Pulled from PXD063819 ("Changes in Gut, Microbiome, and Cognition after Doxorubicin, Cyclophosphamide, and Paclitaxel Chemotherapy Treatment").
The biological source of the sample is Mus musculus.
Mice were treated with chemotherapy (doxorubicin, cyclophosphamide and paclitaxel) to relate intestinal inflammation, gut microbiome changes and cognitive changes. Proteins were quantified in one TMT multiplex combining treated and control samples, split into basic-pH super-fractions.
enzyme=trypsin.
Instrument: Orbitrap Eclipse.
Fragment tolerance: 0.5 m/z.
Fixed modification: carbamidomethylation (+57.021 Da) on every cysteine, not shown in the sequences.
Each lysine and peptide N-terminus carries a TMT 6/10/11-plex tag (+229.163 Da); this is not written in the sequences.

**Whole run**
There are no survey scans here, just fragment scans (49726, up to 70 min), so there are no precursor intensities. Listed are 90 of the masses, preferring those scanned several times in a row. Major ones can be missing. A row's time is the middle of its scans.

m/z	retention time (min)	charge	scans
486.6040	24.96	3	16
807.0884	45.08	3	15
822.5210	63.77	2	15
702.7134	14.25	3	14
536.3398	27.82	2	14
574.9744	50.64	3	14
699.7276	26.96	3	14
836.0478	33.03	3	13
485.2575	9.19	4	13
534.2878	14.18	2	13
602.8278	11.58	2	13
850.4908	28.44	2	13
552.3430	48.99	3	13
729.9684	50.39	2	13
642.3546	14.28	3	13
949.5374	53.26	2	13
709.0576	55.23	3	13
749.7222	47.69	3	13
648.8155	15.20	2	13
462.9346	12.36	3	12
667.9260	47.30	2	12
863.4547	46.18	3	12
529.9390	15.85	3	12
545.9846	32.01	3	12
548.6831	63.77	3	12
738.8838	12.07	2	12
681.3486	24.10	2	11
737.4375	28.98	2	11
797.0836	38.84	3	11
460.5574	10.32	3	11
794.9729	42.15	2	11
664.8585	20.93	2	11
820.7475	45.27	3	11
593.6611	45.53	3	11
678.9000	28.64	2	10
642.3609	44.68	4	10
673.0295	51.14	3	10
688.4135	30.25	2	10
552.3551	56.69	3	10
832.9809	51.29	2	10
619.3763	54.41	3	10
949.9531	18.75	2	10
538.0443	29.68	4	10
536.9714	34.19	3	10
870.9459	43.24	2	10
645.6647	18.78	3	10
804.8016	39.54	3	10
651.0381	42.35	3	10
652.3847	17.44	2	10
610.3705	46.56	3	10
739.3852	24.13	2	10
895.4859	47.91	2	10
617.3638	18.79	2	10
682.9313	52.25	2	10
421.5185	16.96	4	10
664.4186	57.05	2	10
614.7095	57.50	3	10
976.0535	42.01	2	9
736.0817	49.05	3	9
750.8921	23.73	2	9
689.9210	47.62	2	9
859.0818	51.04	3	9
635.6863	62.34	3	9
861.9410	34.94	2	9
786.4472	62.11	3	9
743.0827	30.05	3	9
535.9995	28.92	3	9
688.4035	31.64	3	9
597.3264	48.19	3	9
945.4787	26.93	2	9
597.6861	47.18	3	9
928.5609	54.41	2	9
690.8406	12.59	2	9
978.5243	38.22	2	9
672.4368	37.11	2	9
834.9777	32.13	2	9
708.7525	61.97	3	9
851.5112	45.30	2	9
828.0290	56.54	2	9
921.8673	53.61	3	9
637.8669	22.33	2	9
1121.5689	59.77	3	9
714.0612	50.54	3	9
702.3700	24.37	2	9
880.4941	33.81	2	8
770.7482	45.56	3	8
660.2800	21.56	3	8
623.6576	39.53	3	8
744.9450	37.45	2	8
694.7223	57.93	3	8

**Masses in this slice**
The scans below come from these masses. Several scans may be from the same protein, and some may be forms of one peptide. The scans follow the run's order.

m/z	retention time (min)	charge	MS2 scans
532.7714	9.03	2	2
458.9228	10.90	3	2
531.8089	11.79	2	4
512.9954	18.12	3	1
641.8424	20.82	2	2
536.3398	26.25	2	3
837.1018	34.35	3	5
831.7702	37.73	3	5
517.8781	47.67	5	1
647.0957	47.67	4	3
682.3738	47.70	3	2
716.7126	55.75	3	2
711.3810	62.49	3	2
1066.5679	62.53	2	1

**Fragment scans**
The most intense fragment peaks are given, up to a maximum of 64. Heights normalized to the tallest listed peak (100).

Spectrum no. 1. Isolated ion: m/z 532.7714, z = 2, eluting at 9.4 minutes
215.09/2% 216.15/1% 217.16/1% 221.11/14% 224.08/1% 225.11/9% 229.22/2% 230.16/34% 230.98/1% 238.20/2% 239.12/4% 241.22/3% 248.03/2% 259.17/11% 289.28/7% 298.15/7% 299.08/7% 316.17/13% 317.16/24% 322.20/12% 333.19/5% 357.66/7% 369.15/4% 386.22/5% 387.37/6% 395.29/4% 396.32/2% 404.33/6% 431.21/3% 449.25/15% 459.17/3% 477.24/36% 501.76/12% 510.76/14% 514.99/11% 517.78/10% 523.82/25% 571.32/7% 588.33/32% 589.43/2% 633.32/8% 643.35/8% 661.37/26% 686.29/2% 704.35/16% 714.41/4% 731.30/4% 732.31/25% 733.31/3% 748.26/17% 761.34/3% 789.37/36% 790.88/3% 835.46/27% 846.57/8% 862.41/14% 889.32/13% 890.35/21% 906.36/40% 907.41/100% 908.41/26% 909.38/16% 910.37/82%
Annotated peaks:
333.19  y3
404.33  y4
588.33  y6
748.26  y7
317.16  b1
477.24  b2
661.37  b4
732.31  b5
789.37  b6
890.35  b7
259.17  y2-NH3
316.17  y3-NH3
386.22  y4-H2O
571.32  y6-NH3
731.30  y7-NH3
459.17  b2-H2O
643.35  b4-H2O
714.41  b5-H2O
289.28  a1
449.25  a2
633.32  a4
704.35  a5
761.34  a6
862.41  a7
523.82  parent-H2O++
589.43  y6 iso1
733.31  b5 iso1
Rank 1: SCPSAGTR, firm, 99%
Source protein: trypsin (Prss3b, Q9CPN9)

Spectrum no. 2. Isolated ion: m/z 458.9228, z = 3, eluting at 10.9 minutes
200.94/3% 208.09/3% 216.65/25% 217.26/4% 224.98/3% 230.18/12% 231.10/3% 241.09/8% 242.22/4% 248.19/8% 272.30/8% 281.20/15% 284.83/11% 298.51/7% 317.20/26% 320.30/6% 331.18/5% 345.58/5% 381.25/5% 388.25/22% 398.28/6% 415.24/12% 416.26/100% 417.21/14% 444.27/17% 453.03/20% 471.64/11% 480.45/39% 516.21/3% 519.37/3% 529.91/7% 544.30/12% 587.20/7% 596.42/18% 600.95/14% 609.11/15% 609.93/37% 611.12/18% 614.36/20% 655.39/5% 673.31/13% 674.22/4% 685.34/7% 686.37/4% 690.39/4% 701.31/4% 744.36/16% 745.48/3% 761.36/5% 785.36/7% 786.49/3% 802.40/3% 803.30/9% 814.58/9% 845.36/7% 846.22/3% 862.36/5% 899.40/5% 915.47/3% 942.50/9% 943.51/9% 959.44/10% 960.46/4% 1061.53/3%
Annotated peaks:
331.18  y2
216.65  y3++
281.20  y4++
690.39  y5
345.58  y5++
761.36  y6
381.25  y6++
862.36  y7
959.44  y8
480.45  y8++
529.91  y9++
317.20  b1
416.26  b2
614.36  b4
685.34  b5
814.58  b6
943.51  b7
600.95  b9++
415.24  y3-NH3
544.30  y4-NH3
673.31  y5-NH3
744.36  y6-NH3
845.36  y7-NH3
942.50  y8-NH3
398.28  b2-H2O
596.42  b4-H2O
388.25  a2
453.03  parent-H2O+++
417.21  b2 iso1
674.22  y5-NH3 iso1
686.37  b5 iso1
745.48  y6-NH3 iso1
846.22  y7-NH3 iso1
960.46  y8 iso1
Rank 1: SVPTAEETRR, firm, 99%
Source protein: Alpha-2-antiplasmin (Serpinf2, Q61247)

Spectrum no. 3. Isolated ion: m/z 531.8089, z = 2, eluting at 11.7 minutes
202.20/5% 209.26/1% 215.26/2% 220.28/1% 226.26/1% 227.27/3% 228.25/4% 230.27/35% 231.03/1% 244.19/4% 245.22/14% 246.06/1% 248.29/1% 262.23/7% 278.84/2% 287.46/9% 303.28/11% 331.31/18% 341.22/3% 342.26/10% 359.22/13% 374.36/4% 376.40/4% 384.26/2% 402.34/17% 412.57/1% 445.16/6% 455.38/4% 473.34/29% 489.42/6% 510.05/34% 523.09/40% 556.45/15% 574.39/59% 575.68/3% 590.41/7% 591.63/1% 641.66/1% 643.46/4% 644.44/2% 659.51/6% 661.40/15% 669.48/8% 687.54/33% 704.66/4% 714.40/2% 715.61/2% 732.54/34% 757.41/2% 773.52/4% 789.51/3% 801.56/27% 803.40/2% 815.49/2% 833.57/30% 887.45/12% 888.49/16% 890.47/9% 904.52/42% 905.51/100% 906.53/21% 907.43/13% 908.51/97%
Annotated peaks:
262.23  y2
376.40  y3
489.42  y4
590.41  y5
661.40  y6
732.54  y7
331.31  b1
402.34  b2
473.34  b3
574.39  b4
687.54  b5
801.56  b6
888.49  b7
244.19  y2-H2O
359.22  y3-NH3
643.46  y6-H2O
384.26  b2-H2O
455.38  b3-H2O
556.45  b4-H2O
669.48  b5-H2O
303.28  a1
374.36  a2
659.51  a5
773.52  a6
245.22  y2-NH3 or y4++
523.09  parent-H2O++
Rank 1: TAATLNSR, firm, 99%
Source protein: trypsin (Prss3b, Q9CPN9)

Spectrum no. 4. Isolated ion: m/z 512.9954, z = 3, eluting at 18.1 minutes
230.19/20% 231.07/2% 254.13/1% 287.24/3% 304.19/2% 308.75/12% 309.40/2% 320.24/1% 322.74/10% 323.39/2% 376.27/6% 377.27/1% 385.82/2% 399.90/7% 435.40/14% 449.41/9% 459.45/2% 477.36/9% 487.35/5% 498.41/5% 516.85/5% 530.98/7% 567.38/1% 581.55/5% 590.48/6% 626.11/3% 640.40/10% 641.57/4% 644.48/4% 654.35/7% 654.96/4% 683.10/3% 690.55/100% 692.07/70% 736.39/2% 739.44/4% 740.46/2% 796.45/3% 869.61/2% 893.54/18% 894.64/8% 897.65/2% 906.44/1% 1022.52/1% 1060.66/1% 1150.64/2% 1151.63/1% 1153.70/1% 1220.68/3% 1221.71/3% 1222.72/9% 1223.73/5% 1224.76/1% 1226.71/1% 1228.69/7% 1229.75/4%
Annotated peaks:
376.27  y1
477.36  y2
640.40  y3
739.44  y4
796.45  y5
893.54  y6
626.11  y7++
287.24  b1
644.48  b2
322.74  b2++
399.90  b4++
897.65  b5
449.41  b5++
1060.66  b6
530.98  b6++
581.55  b7++
459.45  y2-H2O
377.27  y1 iso1
641.57  y3 iso1
740.46  y4 iso1
894.64  y6 iso1
Rank 1: GKPGVYTK, firm, 99%
Source protein: trypsin (Prss3b, Q9CPN9)

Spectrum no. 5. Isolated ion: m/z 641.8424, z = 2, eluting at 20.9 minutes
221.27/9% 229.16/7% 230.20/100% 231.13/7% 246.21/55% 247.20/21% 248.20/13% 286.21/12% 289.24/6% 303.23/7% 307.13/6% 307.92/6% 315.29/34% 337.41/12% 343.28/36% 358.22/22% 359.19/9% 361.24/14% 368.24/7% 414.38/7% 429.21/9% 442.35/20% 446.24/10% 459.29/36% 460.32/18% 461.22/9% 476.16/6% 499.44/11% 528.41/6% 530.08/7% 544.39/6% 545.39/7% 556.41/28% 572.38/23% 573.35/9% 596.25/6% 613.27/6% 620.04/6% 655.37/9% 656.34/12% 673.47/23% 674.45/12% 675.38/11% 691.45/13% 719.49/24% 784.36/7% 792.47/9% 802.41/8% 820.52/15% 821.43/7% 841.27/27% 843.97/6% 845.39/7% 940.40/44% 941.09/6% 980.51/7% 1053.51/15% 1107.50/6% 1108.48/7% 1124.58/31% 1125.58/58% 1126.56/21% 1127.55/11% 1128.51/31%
Annotated peaks:
303.23  y2
784.36  y6
841.27  y7
940.40  y8
343.28  b1
442.35  b2
499.44  b3
556.41  b4
719.49  b5
820.52  b6
980.51  b7
1108.48  b8
286.21  y2-NH3
446.24  y3-NH3
802.41  b6-H2O
315.29  a1
414.38  a2
528.41  a4
691.45  a5
792.47  a6
821.43  b6 iso1
Rank 1: IVGGYTCQR, firm, 99%
Source protein: trypsin (Prss3b, Q9CPN9)

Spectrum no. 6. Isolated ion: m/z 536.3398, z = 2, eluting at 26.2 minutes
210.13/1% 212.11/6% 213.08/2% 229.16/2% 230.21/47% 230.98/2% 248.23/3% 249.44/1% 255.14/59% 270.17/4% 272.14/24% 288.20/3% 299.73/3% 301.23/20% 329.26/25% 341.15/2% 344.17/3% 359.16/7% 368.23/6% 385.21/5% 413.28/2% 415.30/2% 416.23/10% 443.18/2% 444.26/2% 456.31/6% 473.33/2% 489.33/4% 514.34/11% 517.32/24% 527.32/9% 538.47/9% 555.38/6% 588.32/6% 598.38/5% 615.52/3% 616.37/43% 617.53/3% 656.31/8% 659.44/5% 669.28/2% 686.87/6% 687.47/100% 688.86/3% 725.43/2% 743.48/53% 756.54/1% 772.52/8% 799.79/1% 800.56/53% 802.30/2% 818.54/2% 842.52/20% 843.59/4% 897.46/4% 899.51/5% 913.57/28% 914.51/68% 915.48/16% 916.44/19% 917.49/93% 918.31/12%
Annotated peaks:
272.14  y2
385.21  y3
456.31  y4
555.38  y5
656.31  y6
743.48  y7
329.26  b1
416.23  b2
517.32  b3
616.37  b4
687.47  b5
800.56  b6
897.46  b7
255.14  y2-NH3
368.23  y3-NH3
725.43  y7-H2O
598.38  b4-H2O
301.23  a1
489.33  a3
659.44  a5
772.52  a6
527.32  parent-H2O++
617.53  b4 iso1
Rank 1: VSTVALPR, firm, 99%
Source protein: trypsin (Prss3b, Q9CPN9)

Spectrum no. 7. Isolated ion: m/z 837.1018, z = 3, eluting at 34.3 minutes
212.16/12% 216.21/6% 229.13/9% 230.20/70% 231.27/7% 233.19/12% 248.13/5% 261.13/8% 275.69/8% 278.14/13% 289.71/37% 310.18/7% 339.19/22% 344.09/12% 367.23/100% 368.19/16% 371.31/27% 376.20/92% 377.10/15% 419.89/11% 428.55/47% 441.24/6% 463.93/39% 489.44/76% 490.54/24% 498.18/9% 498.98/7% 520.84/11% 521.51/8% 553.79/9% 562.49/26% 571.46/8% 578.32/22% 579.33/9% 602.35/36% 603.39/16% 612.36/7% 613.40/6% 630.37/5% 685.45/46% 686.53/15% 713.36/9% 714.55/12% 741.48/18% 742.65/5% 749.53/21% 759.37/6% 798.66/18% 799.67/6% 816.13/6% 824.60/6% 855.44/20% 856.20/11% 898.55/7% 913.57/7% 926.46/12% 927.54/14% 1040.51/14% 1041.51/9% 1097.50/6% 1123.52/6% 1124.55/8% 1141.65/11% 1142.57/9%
Annotated peaks:
376.20  y1
489.44  y2
602.35  y3
749.53  y4
367.23  b1
578.32  b3
289.71  b3++
741.48  b4
371.31  b4++
855.44  b5
428.55  b5++
926.46  b6
463.93  b6++
1040.51  b7
520.84  b7++
1141.65  b8
571.46  b8++
824.60  b12++
1123.52  b8-H2O
1124.55  b8-NH3
562.49  b8-H2O++
339.19  a1
713.36  a4
898.55  a6
368.19  b1 iso1
377.10  y1 iso1
490.54  y2 iso1
579.33  b3 iso1
742.65  b4 iso1
1041.51  b7 iso1
1142.57  b8 iso1
Rank 1: HPNYNANTYNNDIM(ox)LIK, firm, 99%
Source protein: trypsin (Prss3b, Q9CPN9)

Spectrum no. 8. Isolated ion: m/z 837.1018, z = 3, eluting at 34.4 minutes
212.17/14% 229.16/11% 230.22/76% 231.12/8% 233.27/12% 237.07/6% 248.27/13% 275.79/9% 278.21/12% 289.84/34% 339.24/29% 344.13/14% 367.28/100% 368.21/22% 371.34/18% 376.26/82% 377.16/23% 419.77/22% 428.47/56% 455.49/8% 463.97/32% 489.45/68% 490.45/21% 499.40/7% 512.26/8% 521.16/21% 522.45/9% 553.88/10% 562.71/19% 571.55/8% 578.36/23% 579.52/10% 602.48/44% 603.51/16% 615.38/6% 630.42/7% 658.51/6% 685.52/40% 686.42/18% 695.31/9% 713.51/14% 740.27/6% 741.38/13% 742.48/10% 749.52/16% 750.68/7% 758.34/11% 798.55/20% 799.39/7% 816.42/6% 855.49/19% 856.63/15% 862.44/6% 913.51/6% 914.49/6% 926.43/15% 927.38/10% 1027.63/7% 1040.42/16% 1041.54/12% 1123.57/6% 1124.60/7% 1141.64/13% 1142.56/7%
The same precursor as scan 7 and at about the same time. Shared peaks include scan 7's b6++, b7, b8, b8++, y1, y2, y3 and y4.
Annotated peaks:
376.26  y1
489.45  y2
602.48  y3
749.52  y4
367.28  b1
578.36  b3
289.84  b3++
741.38  b4
371.34  b4++
855.49  b5
428.47  b5++
926.43  b6
463.97  b6++
1040.42  b7
1141.64  b8
571.55  b8++
1123.57  b8-H2O
1124.60  b8-NH3
339.24  a1
758.34  b11-NH3++ or b11-H2O++
368.21  b1 iso1
377.16  y1 iso1
490.45  y2 iso1
579.52  b3 iso1
750.68  y4 iso1
927.38  b6 iso1
1041.54  b7 iso1
1142.56  b8 iso1
Rank 1: HPNYNANTYNNDIM(ox)LIK, firm, 99%
Source protein: trypsin (Prss3b, Q9CPN9)

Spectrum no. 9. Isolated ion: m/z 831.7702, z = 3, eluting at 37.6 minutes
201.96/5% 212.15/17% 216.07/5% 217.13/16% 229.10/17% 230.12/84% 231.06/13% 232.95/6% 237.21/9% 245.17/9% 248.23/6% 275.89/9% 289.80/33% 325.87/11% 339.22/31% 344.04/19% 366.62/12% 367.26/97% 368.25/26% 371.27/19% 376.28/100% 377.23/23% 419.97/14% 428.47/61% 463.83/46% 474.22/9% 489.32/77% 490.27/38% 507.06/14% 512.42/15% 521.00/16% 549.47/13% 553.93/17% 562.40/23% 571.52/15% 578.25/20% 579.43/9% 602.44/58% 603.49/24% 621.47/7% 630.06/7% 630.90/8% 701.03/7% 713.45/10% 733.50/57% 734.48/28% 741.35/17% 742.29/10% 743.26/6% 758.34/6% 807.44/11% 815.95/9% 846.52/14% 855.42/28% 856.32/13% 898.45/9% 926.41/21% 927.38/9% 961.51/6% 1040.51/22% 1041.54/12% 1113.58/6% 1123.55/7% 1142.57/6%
Compared with scan 7, this peptide measures about 15.99 Da lighter. Shared peaks include scan 7's b6, b6++, b7, b7++, b8++, y1, y2 and y3. Moved by the same mass: that scan's y4 to 733.50.
Annotated peaks:
376.28  y1
489.32  y2
245.17  y2++
602.44  y3
733.50  y4
846.52  y5
961.51  y6
367.26  b1
578.25  b3
289.80  b3++
741.35  b4
371.27  b4++
855.42  b5
428.47  b5++
926.41  b6
463.83  b6++
1040.51  b7
521.00  b7++
571.52  b8++
1123.55  b8-H2O
562.40  b8-H2O++
701.03  b10-H2O++
339.22  a1
898.45  a6
1113.58  a8
368.25  b1 iso1
377.23  y1 iso1
579.43  b3 iso1
603.49  y3 iso1
734.48  y4 iso1
742.29  b4 iso1
856.32  b5 iso1
927.38  b6 iso1
1041.54  b7 iso1
Rank 1: HPNYNANTYNNDIMLIK, firm, 99%
Source protein: trypsin (Prss3b, Q9CPN9)

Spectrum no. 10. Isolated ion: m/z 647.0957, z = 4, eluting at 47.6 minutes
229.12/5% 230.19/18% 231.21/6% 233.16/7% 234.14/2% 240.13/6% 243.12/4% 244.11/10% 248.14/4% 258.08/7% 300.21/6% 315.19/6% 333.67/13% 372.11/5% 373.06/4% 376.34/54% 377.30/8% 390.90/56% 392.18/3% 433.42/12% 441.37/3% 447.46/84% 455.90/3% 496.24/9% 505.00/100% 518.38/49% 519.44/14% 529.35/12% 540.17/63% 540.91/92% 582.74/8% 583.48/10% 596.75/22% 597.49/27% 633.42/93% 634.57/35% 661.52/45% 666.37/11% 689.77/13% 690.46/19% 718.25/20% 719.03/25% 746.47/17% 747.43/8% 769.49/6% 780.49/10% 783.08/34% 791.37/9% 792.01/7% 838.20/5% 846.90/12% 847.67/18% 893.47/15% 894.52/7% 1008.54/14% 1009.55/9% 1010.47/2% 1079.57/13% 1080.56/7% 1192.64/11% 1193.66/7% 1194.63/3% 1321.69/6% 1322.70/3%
Annotated peaks:
376.34  y1
518.38  y3
633.42  y4
746.47  y5
529.35  b3
666.37  b4
333.67  b4++
780.49  b5
390.90  b5++
1008.54  b7
505.00  b7++
1079.57  b8
540.17  b8++
1192.64  b9
596.75  b9++
1321.69  b10
661.52  b10++
689.77  b11++
718.25  b12++
783.08  b13++
315.19  a1
846.90  y14++ or b14++
893.47  b6 or y6
377.30  y1 iso1
519.44  y3 iso1
634.57  y4 iso1
747.43  y5 iso1
1009.55  b7 iso1
1080.56  b8 iso1
1193.66  b9 iso1
1322.70  b10 iso1
Rank 1: LGEHNIDALEGGEQFIDAAK, firm, 99%
Source protein: trypsin (Prss3b, Q9CPN9)

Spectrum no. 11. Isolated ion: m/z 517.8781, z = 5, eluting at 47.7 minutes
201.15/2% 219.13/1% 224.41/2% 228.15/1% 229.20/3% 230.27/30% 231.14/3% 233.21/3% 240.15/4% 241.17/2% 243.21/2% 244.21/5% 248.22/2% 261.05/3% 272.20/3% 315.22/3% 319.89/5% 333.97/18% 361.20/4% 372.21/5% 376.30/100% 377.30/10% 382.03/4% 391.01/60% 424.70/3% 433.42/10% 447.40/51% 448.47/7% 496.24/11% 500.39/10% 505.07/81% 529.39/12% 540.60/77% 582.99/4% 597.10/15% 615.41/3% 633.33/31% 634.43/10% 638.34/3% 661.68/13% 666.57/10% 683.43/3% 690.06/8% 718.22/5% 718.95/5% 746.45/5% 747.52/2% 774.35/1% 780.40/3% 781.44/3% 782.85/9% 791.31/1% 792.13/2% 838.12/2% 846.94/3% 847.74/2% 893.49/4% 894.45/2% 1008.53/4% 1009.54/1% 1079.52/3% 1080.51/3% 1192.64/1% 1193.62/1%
Same neutral mass as scan 10, in a different charge state and at about the same time. Recurring here: scan 10's b8++, b9++, b10++, b11++, b13++, y1, y4 and y5.
Annotated peaks:
376.30  y1
447.40  y2
633.33  y4
746.45  y5
529.39  b3
666.57  b4
333.97  b4++
391.01  b5++
1008.53  b7
505.07  b7++
1079.52  b8
540.60  b8++
597.10  b9++
661.68  b10++
690.06  b11++
782.85  b13++
500.39  y3-H2O
615.41  y4-H2O
315.22  a1
377.30  y1 iso1
448.47  y2 iso1
634.43  y4 iso1
747.52  y5 iso1
1009.54  b7 iso1
Rank 1: LGEHNIDALEGGEQFIDAAK, firm, 99%
Source protein: trypsin (Prss3b, Q9CPN9)

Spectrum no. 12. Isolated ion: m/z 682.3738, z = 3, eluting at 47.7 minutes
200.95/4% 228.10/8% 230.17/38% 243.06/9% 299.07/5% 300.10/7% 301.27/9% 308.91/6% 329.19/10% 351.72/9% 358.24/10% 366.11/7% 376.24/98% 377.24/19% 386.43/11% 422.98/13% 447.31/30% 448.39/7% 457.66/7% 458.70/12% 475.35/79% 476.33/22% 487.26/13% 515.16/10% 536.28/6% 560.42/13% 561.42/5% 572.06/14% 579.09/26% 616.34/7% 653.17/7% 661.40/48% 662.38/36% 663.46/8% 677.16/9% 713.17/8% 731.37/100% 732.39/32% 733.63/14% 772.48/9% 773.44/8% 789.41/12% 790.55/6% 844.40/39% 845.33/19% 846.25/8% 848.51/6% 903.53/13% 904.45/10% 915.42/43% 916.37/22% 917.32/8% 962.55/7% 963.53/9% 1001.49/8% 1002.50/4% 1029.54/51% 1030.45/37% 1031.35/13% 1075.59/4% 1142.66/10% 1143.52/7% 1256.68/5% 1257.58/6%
Annotated peaks:
376.24  y1
475.35  y2
661.40  y3
789.41  y4
903.53  y5
358.24  b1
487.26  b2
616.34  b3
731.37  b4
915.42  b6
458.70  b6++
1029.54  b7
515.16  b7++
1142.66  b8
572.06  b8++
1256.68  b9
772.48  y4-NH3
844.40  b5 or y12++
377.24  y1 iso1
476.33  y2 iso1
732.39  b4 iso1
790.55  y4 iso1
916.37  b6 iso1
1030.45  b7 iso1
1143.52  b8 iso1
Rank 1: QEEDLANINQWVK, firm, 99%
Source protein: Alpha-2-antiplasmin (Serpinf2, Q61247)

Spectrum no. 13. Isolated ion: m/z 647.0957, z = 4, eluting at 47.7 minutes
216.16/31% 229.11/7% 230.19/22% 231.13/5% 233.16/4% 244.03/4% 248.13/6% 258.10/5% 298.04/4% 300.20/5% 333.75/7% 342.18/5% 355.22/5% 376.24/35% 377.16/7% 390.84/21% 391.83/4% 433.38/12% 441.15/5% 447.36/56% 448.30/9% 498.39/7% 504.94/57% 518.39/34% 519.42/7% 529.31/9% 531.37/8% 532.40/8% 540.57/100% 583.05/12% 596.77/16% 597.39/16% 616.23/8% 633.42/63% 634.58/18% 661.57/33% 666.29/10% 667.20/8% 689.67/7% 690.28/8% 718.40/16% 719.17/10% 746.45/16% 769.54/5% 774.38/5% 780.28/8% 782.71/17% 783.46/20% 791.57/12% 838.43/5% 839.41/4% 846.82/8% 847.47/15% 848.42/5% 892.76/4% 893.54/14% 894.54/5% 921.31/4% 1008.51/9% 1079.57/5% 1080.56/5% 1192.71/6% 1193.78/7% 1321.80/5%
Same precursor as scan 10 and at about the same time. Shared peaks include that scan's b10, b10++, b12++, b13++, y1, y3, y4 and y5.
Annotated peaks:
376.24  y1
447.36  y2
518.39  y3
633.42  y4
746.45  y5
529.31  b3
666.29  b4
333.75  b4++
390.84  b5++
1008.51  b7
504.94  b7++
1079.57  b8
540.57  b8++
1192.71  b9
596.77  b9++
1321.80  b10
661.57  b10++
690.28  b11++
718.40  b12++
782.71  b13++
893.54  y6 or b6
377.16  y1 iso1
448.30  y2 iso1
519.42  y3 iso1
634.58  y4 iso1
Rank 1: LGEHNIDALEGGEQFIDAAK, firm, 99%
Source protein: trypsin (Prss3b, Q9CPN9)

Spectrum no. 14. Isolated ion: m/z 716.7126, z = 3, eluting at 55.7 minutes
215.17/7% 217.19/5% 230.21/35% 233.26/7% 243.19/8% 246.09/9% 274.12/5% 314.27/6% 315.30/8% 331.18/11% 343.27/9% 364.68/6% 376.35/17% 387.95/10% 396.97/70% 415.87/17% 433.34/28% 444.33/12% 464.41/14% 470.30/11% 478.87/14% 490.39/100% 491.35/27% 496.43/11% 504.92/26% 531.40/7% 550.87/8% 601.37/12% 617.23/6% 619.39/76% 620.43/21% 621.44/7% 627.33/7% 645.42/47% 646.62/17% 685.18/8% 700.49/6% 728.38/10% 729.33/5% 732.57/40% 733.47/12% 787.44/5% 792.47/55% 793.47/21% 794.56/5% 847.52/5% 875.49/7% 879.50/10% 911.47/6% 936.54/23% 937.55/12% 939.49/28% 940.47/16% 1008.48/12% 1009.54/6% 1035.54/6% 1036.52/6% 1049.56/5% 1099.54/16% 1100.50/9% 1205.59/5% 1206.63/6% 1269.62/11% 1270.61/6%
Annotated peaks:
376.35  y1
433.34  y2
217.19  y2++
490.39  y3
619.39  y4
732.57  y5
879.50  y6
936.54  y7
1049.56  y8
343.27  b1
444.33  b2
531.40  b3
645.42  b4
792.47  b5
396.97  b5++
939.49  b6
470.30  b6++
1099.54  b7
1269.62  b9
601.37  y4-H2O
315.30  a1
911.47  a6
491.35  y3 iso1
620.43  y4 iso1
646.62  b4 iso1
733.47  y5 iso1
793.47  b5 iso1
937.55  y7 iso1
940.47  b6 iso1
1100.50  b7 iso1
1270.61  b9 iso1
Rank 1: ITSNM(ox)FCLGFLEGGK, firm, 99%
Source protein: trypsin (Prss3b, Q9CPN9)

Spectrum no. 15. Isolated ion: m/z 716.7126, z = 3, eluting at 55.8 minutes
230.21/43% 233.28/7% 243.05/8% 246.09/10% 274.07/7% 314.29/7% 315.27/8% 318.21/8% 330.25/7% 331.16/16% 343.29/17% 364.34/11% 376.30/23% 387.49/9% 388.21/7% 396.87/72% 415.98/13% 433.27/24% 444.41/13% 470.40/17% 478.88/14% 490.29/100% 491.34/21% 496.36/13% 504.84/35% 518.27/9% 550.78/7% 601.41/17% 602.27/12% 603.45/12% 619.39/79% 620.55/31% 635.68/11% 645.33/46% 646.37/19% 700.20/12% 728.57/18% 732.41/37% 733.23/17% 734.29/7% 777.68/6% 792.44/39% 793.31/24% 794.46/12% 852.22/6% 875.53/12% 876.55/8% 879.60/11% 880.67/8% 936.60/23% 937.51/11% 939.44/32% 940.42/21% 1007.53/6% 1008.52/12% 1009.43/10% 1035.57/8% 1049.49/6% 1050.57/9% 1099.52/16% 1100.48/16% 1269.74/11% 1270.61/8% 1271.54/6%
The same precursor as scan 14 and at about the same time. Recurring here: scan 14's y1, y2, y3, y4, y5, y6, y7 and y8.
Annotated peaks:
376.30  y1
433.27  y2
490.29  y3
619.39  y4
732.41  y5
879.60  y6
936.60  y7
1049.49  y8
343.29  b1
444.41  b2
645.33  b4
792.44  b5
396.87  b5++
939.44  b6
470.40  b6++
1099.52  b7
1269.74  b9
635.68  b9++
601.41  y4-H2O
315.27  a1
491.34  y3 iso1
620.55  y4 iso1
646.37  b4 iso1
733.23  y5 iso1
793.31  b5 iso1
880.67  y6 iso1
937.51  y7 iso1
940.42  b6 iso1
1270.61  b9 iso1
Rank 1: ITSNM(ox)FCLGFLEGGK, firm, 99%
Source protein: trypsin (Prss3b, Q9CPN9)

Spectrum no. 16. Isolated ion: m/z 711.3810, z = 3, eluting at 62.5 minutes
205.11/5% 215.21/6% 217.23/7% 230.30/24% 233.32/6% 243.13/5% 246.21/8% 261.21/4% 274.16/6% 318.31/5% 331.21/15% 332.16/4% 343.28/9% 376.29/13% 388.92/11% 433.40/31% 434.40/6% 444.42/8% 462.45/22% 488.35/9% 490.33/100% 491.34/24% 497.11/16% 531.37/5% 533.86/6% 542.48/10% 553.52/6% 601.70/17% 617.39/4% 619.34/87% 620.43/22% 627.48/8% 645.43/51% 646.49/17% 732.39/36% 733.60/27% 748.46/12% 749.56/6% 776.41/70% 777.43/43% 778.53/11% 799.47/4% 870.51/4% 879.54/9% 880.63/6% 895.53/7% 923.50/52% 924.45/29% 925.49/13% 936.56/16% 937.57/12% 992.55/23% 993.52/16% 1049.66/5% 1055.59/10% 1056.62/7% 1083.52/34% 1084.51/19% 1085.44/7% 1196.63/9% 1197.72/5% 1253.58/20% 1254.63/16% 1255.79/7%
Relative to scan 14, this peptide measures about 15.99 Da lighter. Shared peaks include that scan's y2, y2++, y3, y4, y5, y6, y7 and y8. Shifted by that mass, divided by the ion's charge: that scan's b5 to 776.41, b5++ to 388.92, b6 to 923.50, b6++ to 462.45, b7 to 1083.52.
Annotated peaks:
376.29  y1
433.40  y2
217.23  y2++
490.33  y3
619.34  y4
732.39  y5
879.54  y6
936.56  y7
1049.66  y8
343.28  b1
444.42  b2
531.37  b3
645.43  b4
776.41  b5
388.92  b5++
923.50  b6
462.45  b6++
1083.52  b7
542.48  b7++
1196.63  b8
1253.58  b9
617.39  a4
748.46  a5 or b11-H2O++
434.40  y2 iso1
491.34  y3 iso1
620.43  y4 iso1
646.49  b4 iso1
777.43  b5 iso1
880.63  y6 iso1
924.45  b6 iso1
937.57  y7 iso1
1084.51  b7 iso1
1197.72  b8 iso1
1254.63  b9 iso1
Rank 1: ITSNMFCLGFLEGGK, firm, 99%
Source protein: trypsin (Prss3b, Q9CPN9)

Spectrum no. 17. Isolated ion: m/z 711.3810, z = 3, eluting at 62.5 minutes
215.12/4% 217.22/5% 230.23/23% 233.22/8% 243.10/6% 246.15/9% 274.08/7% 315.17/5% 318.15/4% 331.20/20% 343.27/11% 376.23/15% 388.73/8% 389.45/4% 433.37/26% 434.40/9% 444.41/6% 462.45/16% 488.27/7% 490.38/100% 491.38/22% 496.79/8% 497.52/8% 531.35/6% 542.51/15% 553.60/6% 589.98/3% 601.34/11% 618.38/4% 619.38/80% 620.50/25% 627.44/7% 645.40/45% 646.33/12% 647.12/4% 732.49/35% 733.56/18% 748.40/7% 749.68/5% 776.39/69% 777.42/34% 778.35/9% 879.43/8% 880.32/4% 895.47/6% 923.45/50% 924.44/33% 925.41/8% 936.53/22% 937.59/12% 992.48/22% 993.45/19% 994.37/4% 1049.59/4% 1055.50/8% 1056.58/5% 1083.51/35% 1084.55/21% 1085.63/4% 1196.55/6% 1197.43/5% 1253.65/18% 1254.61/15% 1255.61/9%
Same precursor as scan 16 and at about the same time. Shared peaks include that scan's y1, y2, y2++, y3, y4, y5, y7 and y8.
Annotated peaks:
376.23  y1
433.37  y2
217.22  y2++
490.38  y3
246.15  y3++
619.38  y4
732.49  y5
936.53  y7
1049.59  y8
343.27  b1
444.41  b2
531.35  b3
645.40  b4
776.39  b5
388.73  b5++
923.45  b6
462.45  b6++
1083.51  b7
542.51  b7++
1196.55  b8
1253.65  b9
601.34  y4-H2O
589.98  b8-H2O++
618.38  b9-H2O++
879.43  y6 or b14++
434.40  y2 iso1
491.38  y3 iso1
620.50  y4 iso1
646.33  b4 iso1
733.56  y5 iso1
777.42  b5 iso1
924.44  b6 iso1
937.59  y7 iso1
1084.55  b7 iso1
1197.43  b8 iso1
1254.61  b9 iso1
Rank 1: ITSNMFCLGFLEGGK, firm, 99%
Source protein: trypsin (Prss3b, Q9CPN9)

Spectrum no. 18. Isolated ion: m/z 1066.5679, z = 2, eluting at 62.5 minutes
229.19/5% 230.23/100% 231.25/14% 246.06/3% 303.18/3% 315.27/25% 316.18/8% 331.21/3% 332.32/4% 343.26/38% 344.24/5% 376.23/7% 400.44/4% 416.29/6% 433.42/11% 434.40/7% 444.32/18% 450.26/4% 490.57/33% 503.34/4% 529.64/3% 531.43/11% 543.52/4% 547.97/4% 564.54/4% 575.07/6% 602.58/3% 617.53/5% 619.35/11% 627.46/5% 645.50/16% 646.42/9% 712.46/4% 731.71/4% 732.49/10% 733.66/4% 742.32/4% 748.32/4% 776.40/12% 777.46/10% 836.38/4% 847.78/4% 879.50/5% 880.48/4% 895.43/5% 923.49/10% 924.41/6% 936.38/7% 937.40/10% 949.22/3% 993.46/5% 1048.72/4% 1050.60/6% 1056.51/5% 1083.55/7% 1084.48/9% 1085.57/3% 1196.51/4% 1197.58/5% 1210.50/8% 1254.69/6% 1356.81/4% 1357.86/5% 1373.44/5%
The same neutral mass as scan 16, at another charge and at about the same time. The peaks in common include scan 16's b7, b8, y1, y2, y3, y4, y5 and y6.
Annotated peaks:
376.23  y1
433.42  y2
490.57  y3
619.35  y4
732.49  y5
879.50  y6
1356.81  y10
343.26  b1
444.32  b2
531.43  b3
645.50  b4
776.40  b5
923.49  b6
1083.55  b7
1196.51  b8
627.46  b4-H2O
315.27  a1
503.34  a3
617.53  a4
646.42  b4 iso1
733.66  y5 iso1
924.41  b6 iso1
Rank 1: ITSNMFCLGFLEGGK, firm, 99%
Source protein: trypsin (Prss3b, Q9CPN9)

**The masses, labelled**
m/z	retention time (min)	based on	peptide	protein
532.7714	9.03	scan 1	SCPSAGTR	Prss3b
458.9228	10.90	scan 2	SVPTAEETRR	Serpinf2
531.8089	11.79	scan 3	TAATLNSR	Prss3b
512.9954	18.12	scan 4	GKPGVYTK	Prss3b
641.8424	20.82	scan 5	IVGGYTCQR	Prss3b
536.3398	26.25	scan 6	VSTVALPR	Prss3b
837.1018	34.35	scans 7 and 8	HPNYNANTYNNDIM(ox)LIK	Prss3b
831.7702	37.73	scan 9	HPNYNANTYNNDIMLIK	Prss3b
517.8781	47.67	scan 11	LGEHNIDALEGGEQFIDAAK	Prss3b
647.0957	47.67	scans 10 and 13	LGEHNIDALEGGEQFIDAAK	Prss3b
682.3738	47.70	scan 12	QEEDLANINQWVK	Serpinf2
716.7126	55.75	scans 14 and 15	ITSNM(ox)FCLGFLEGGK	Prss3b
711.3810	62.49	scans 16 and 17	ITSNMFCLGFLEGGK	Prss3b
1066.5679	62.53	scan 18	ITSNMFCLGFLEGGK	Prss3b

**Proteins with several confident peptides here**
- Scans 1, 3, 4, 5, 6, 7, 8, 9, 10, 11, 13, 14, 15, 16, 17 and 18: 8 peptides of trypsin (Prss3b, Q9CPN9). These scans cover residues 25-33, 74-93, 97-113, 116-139, 180-194 and 225-232 of its 247 residues.
- Scans 2 and 12: 2 peptides of Alpha-2-antiplasmin (Serpinf2, Q61247). These scans cover residues 72-81 and 197-209 of its 491 residues.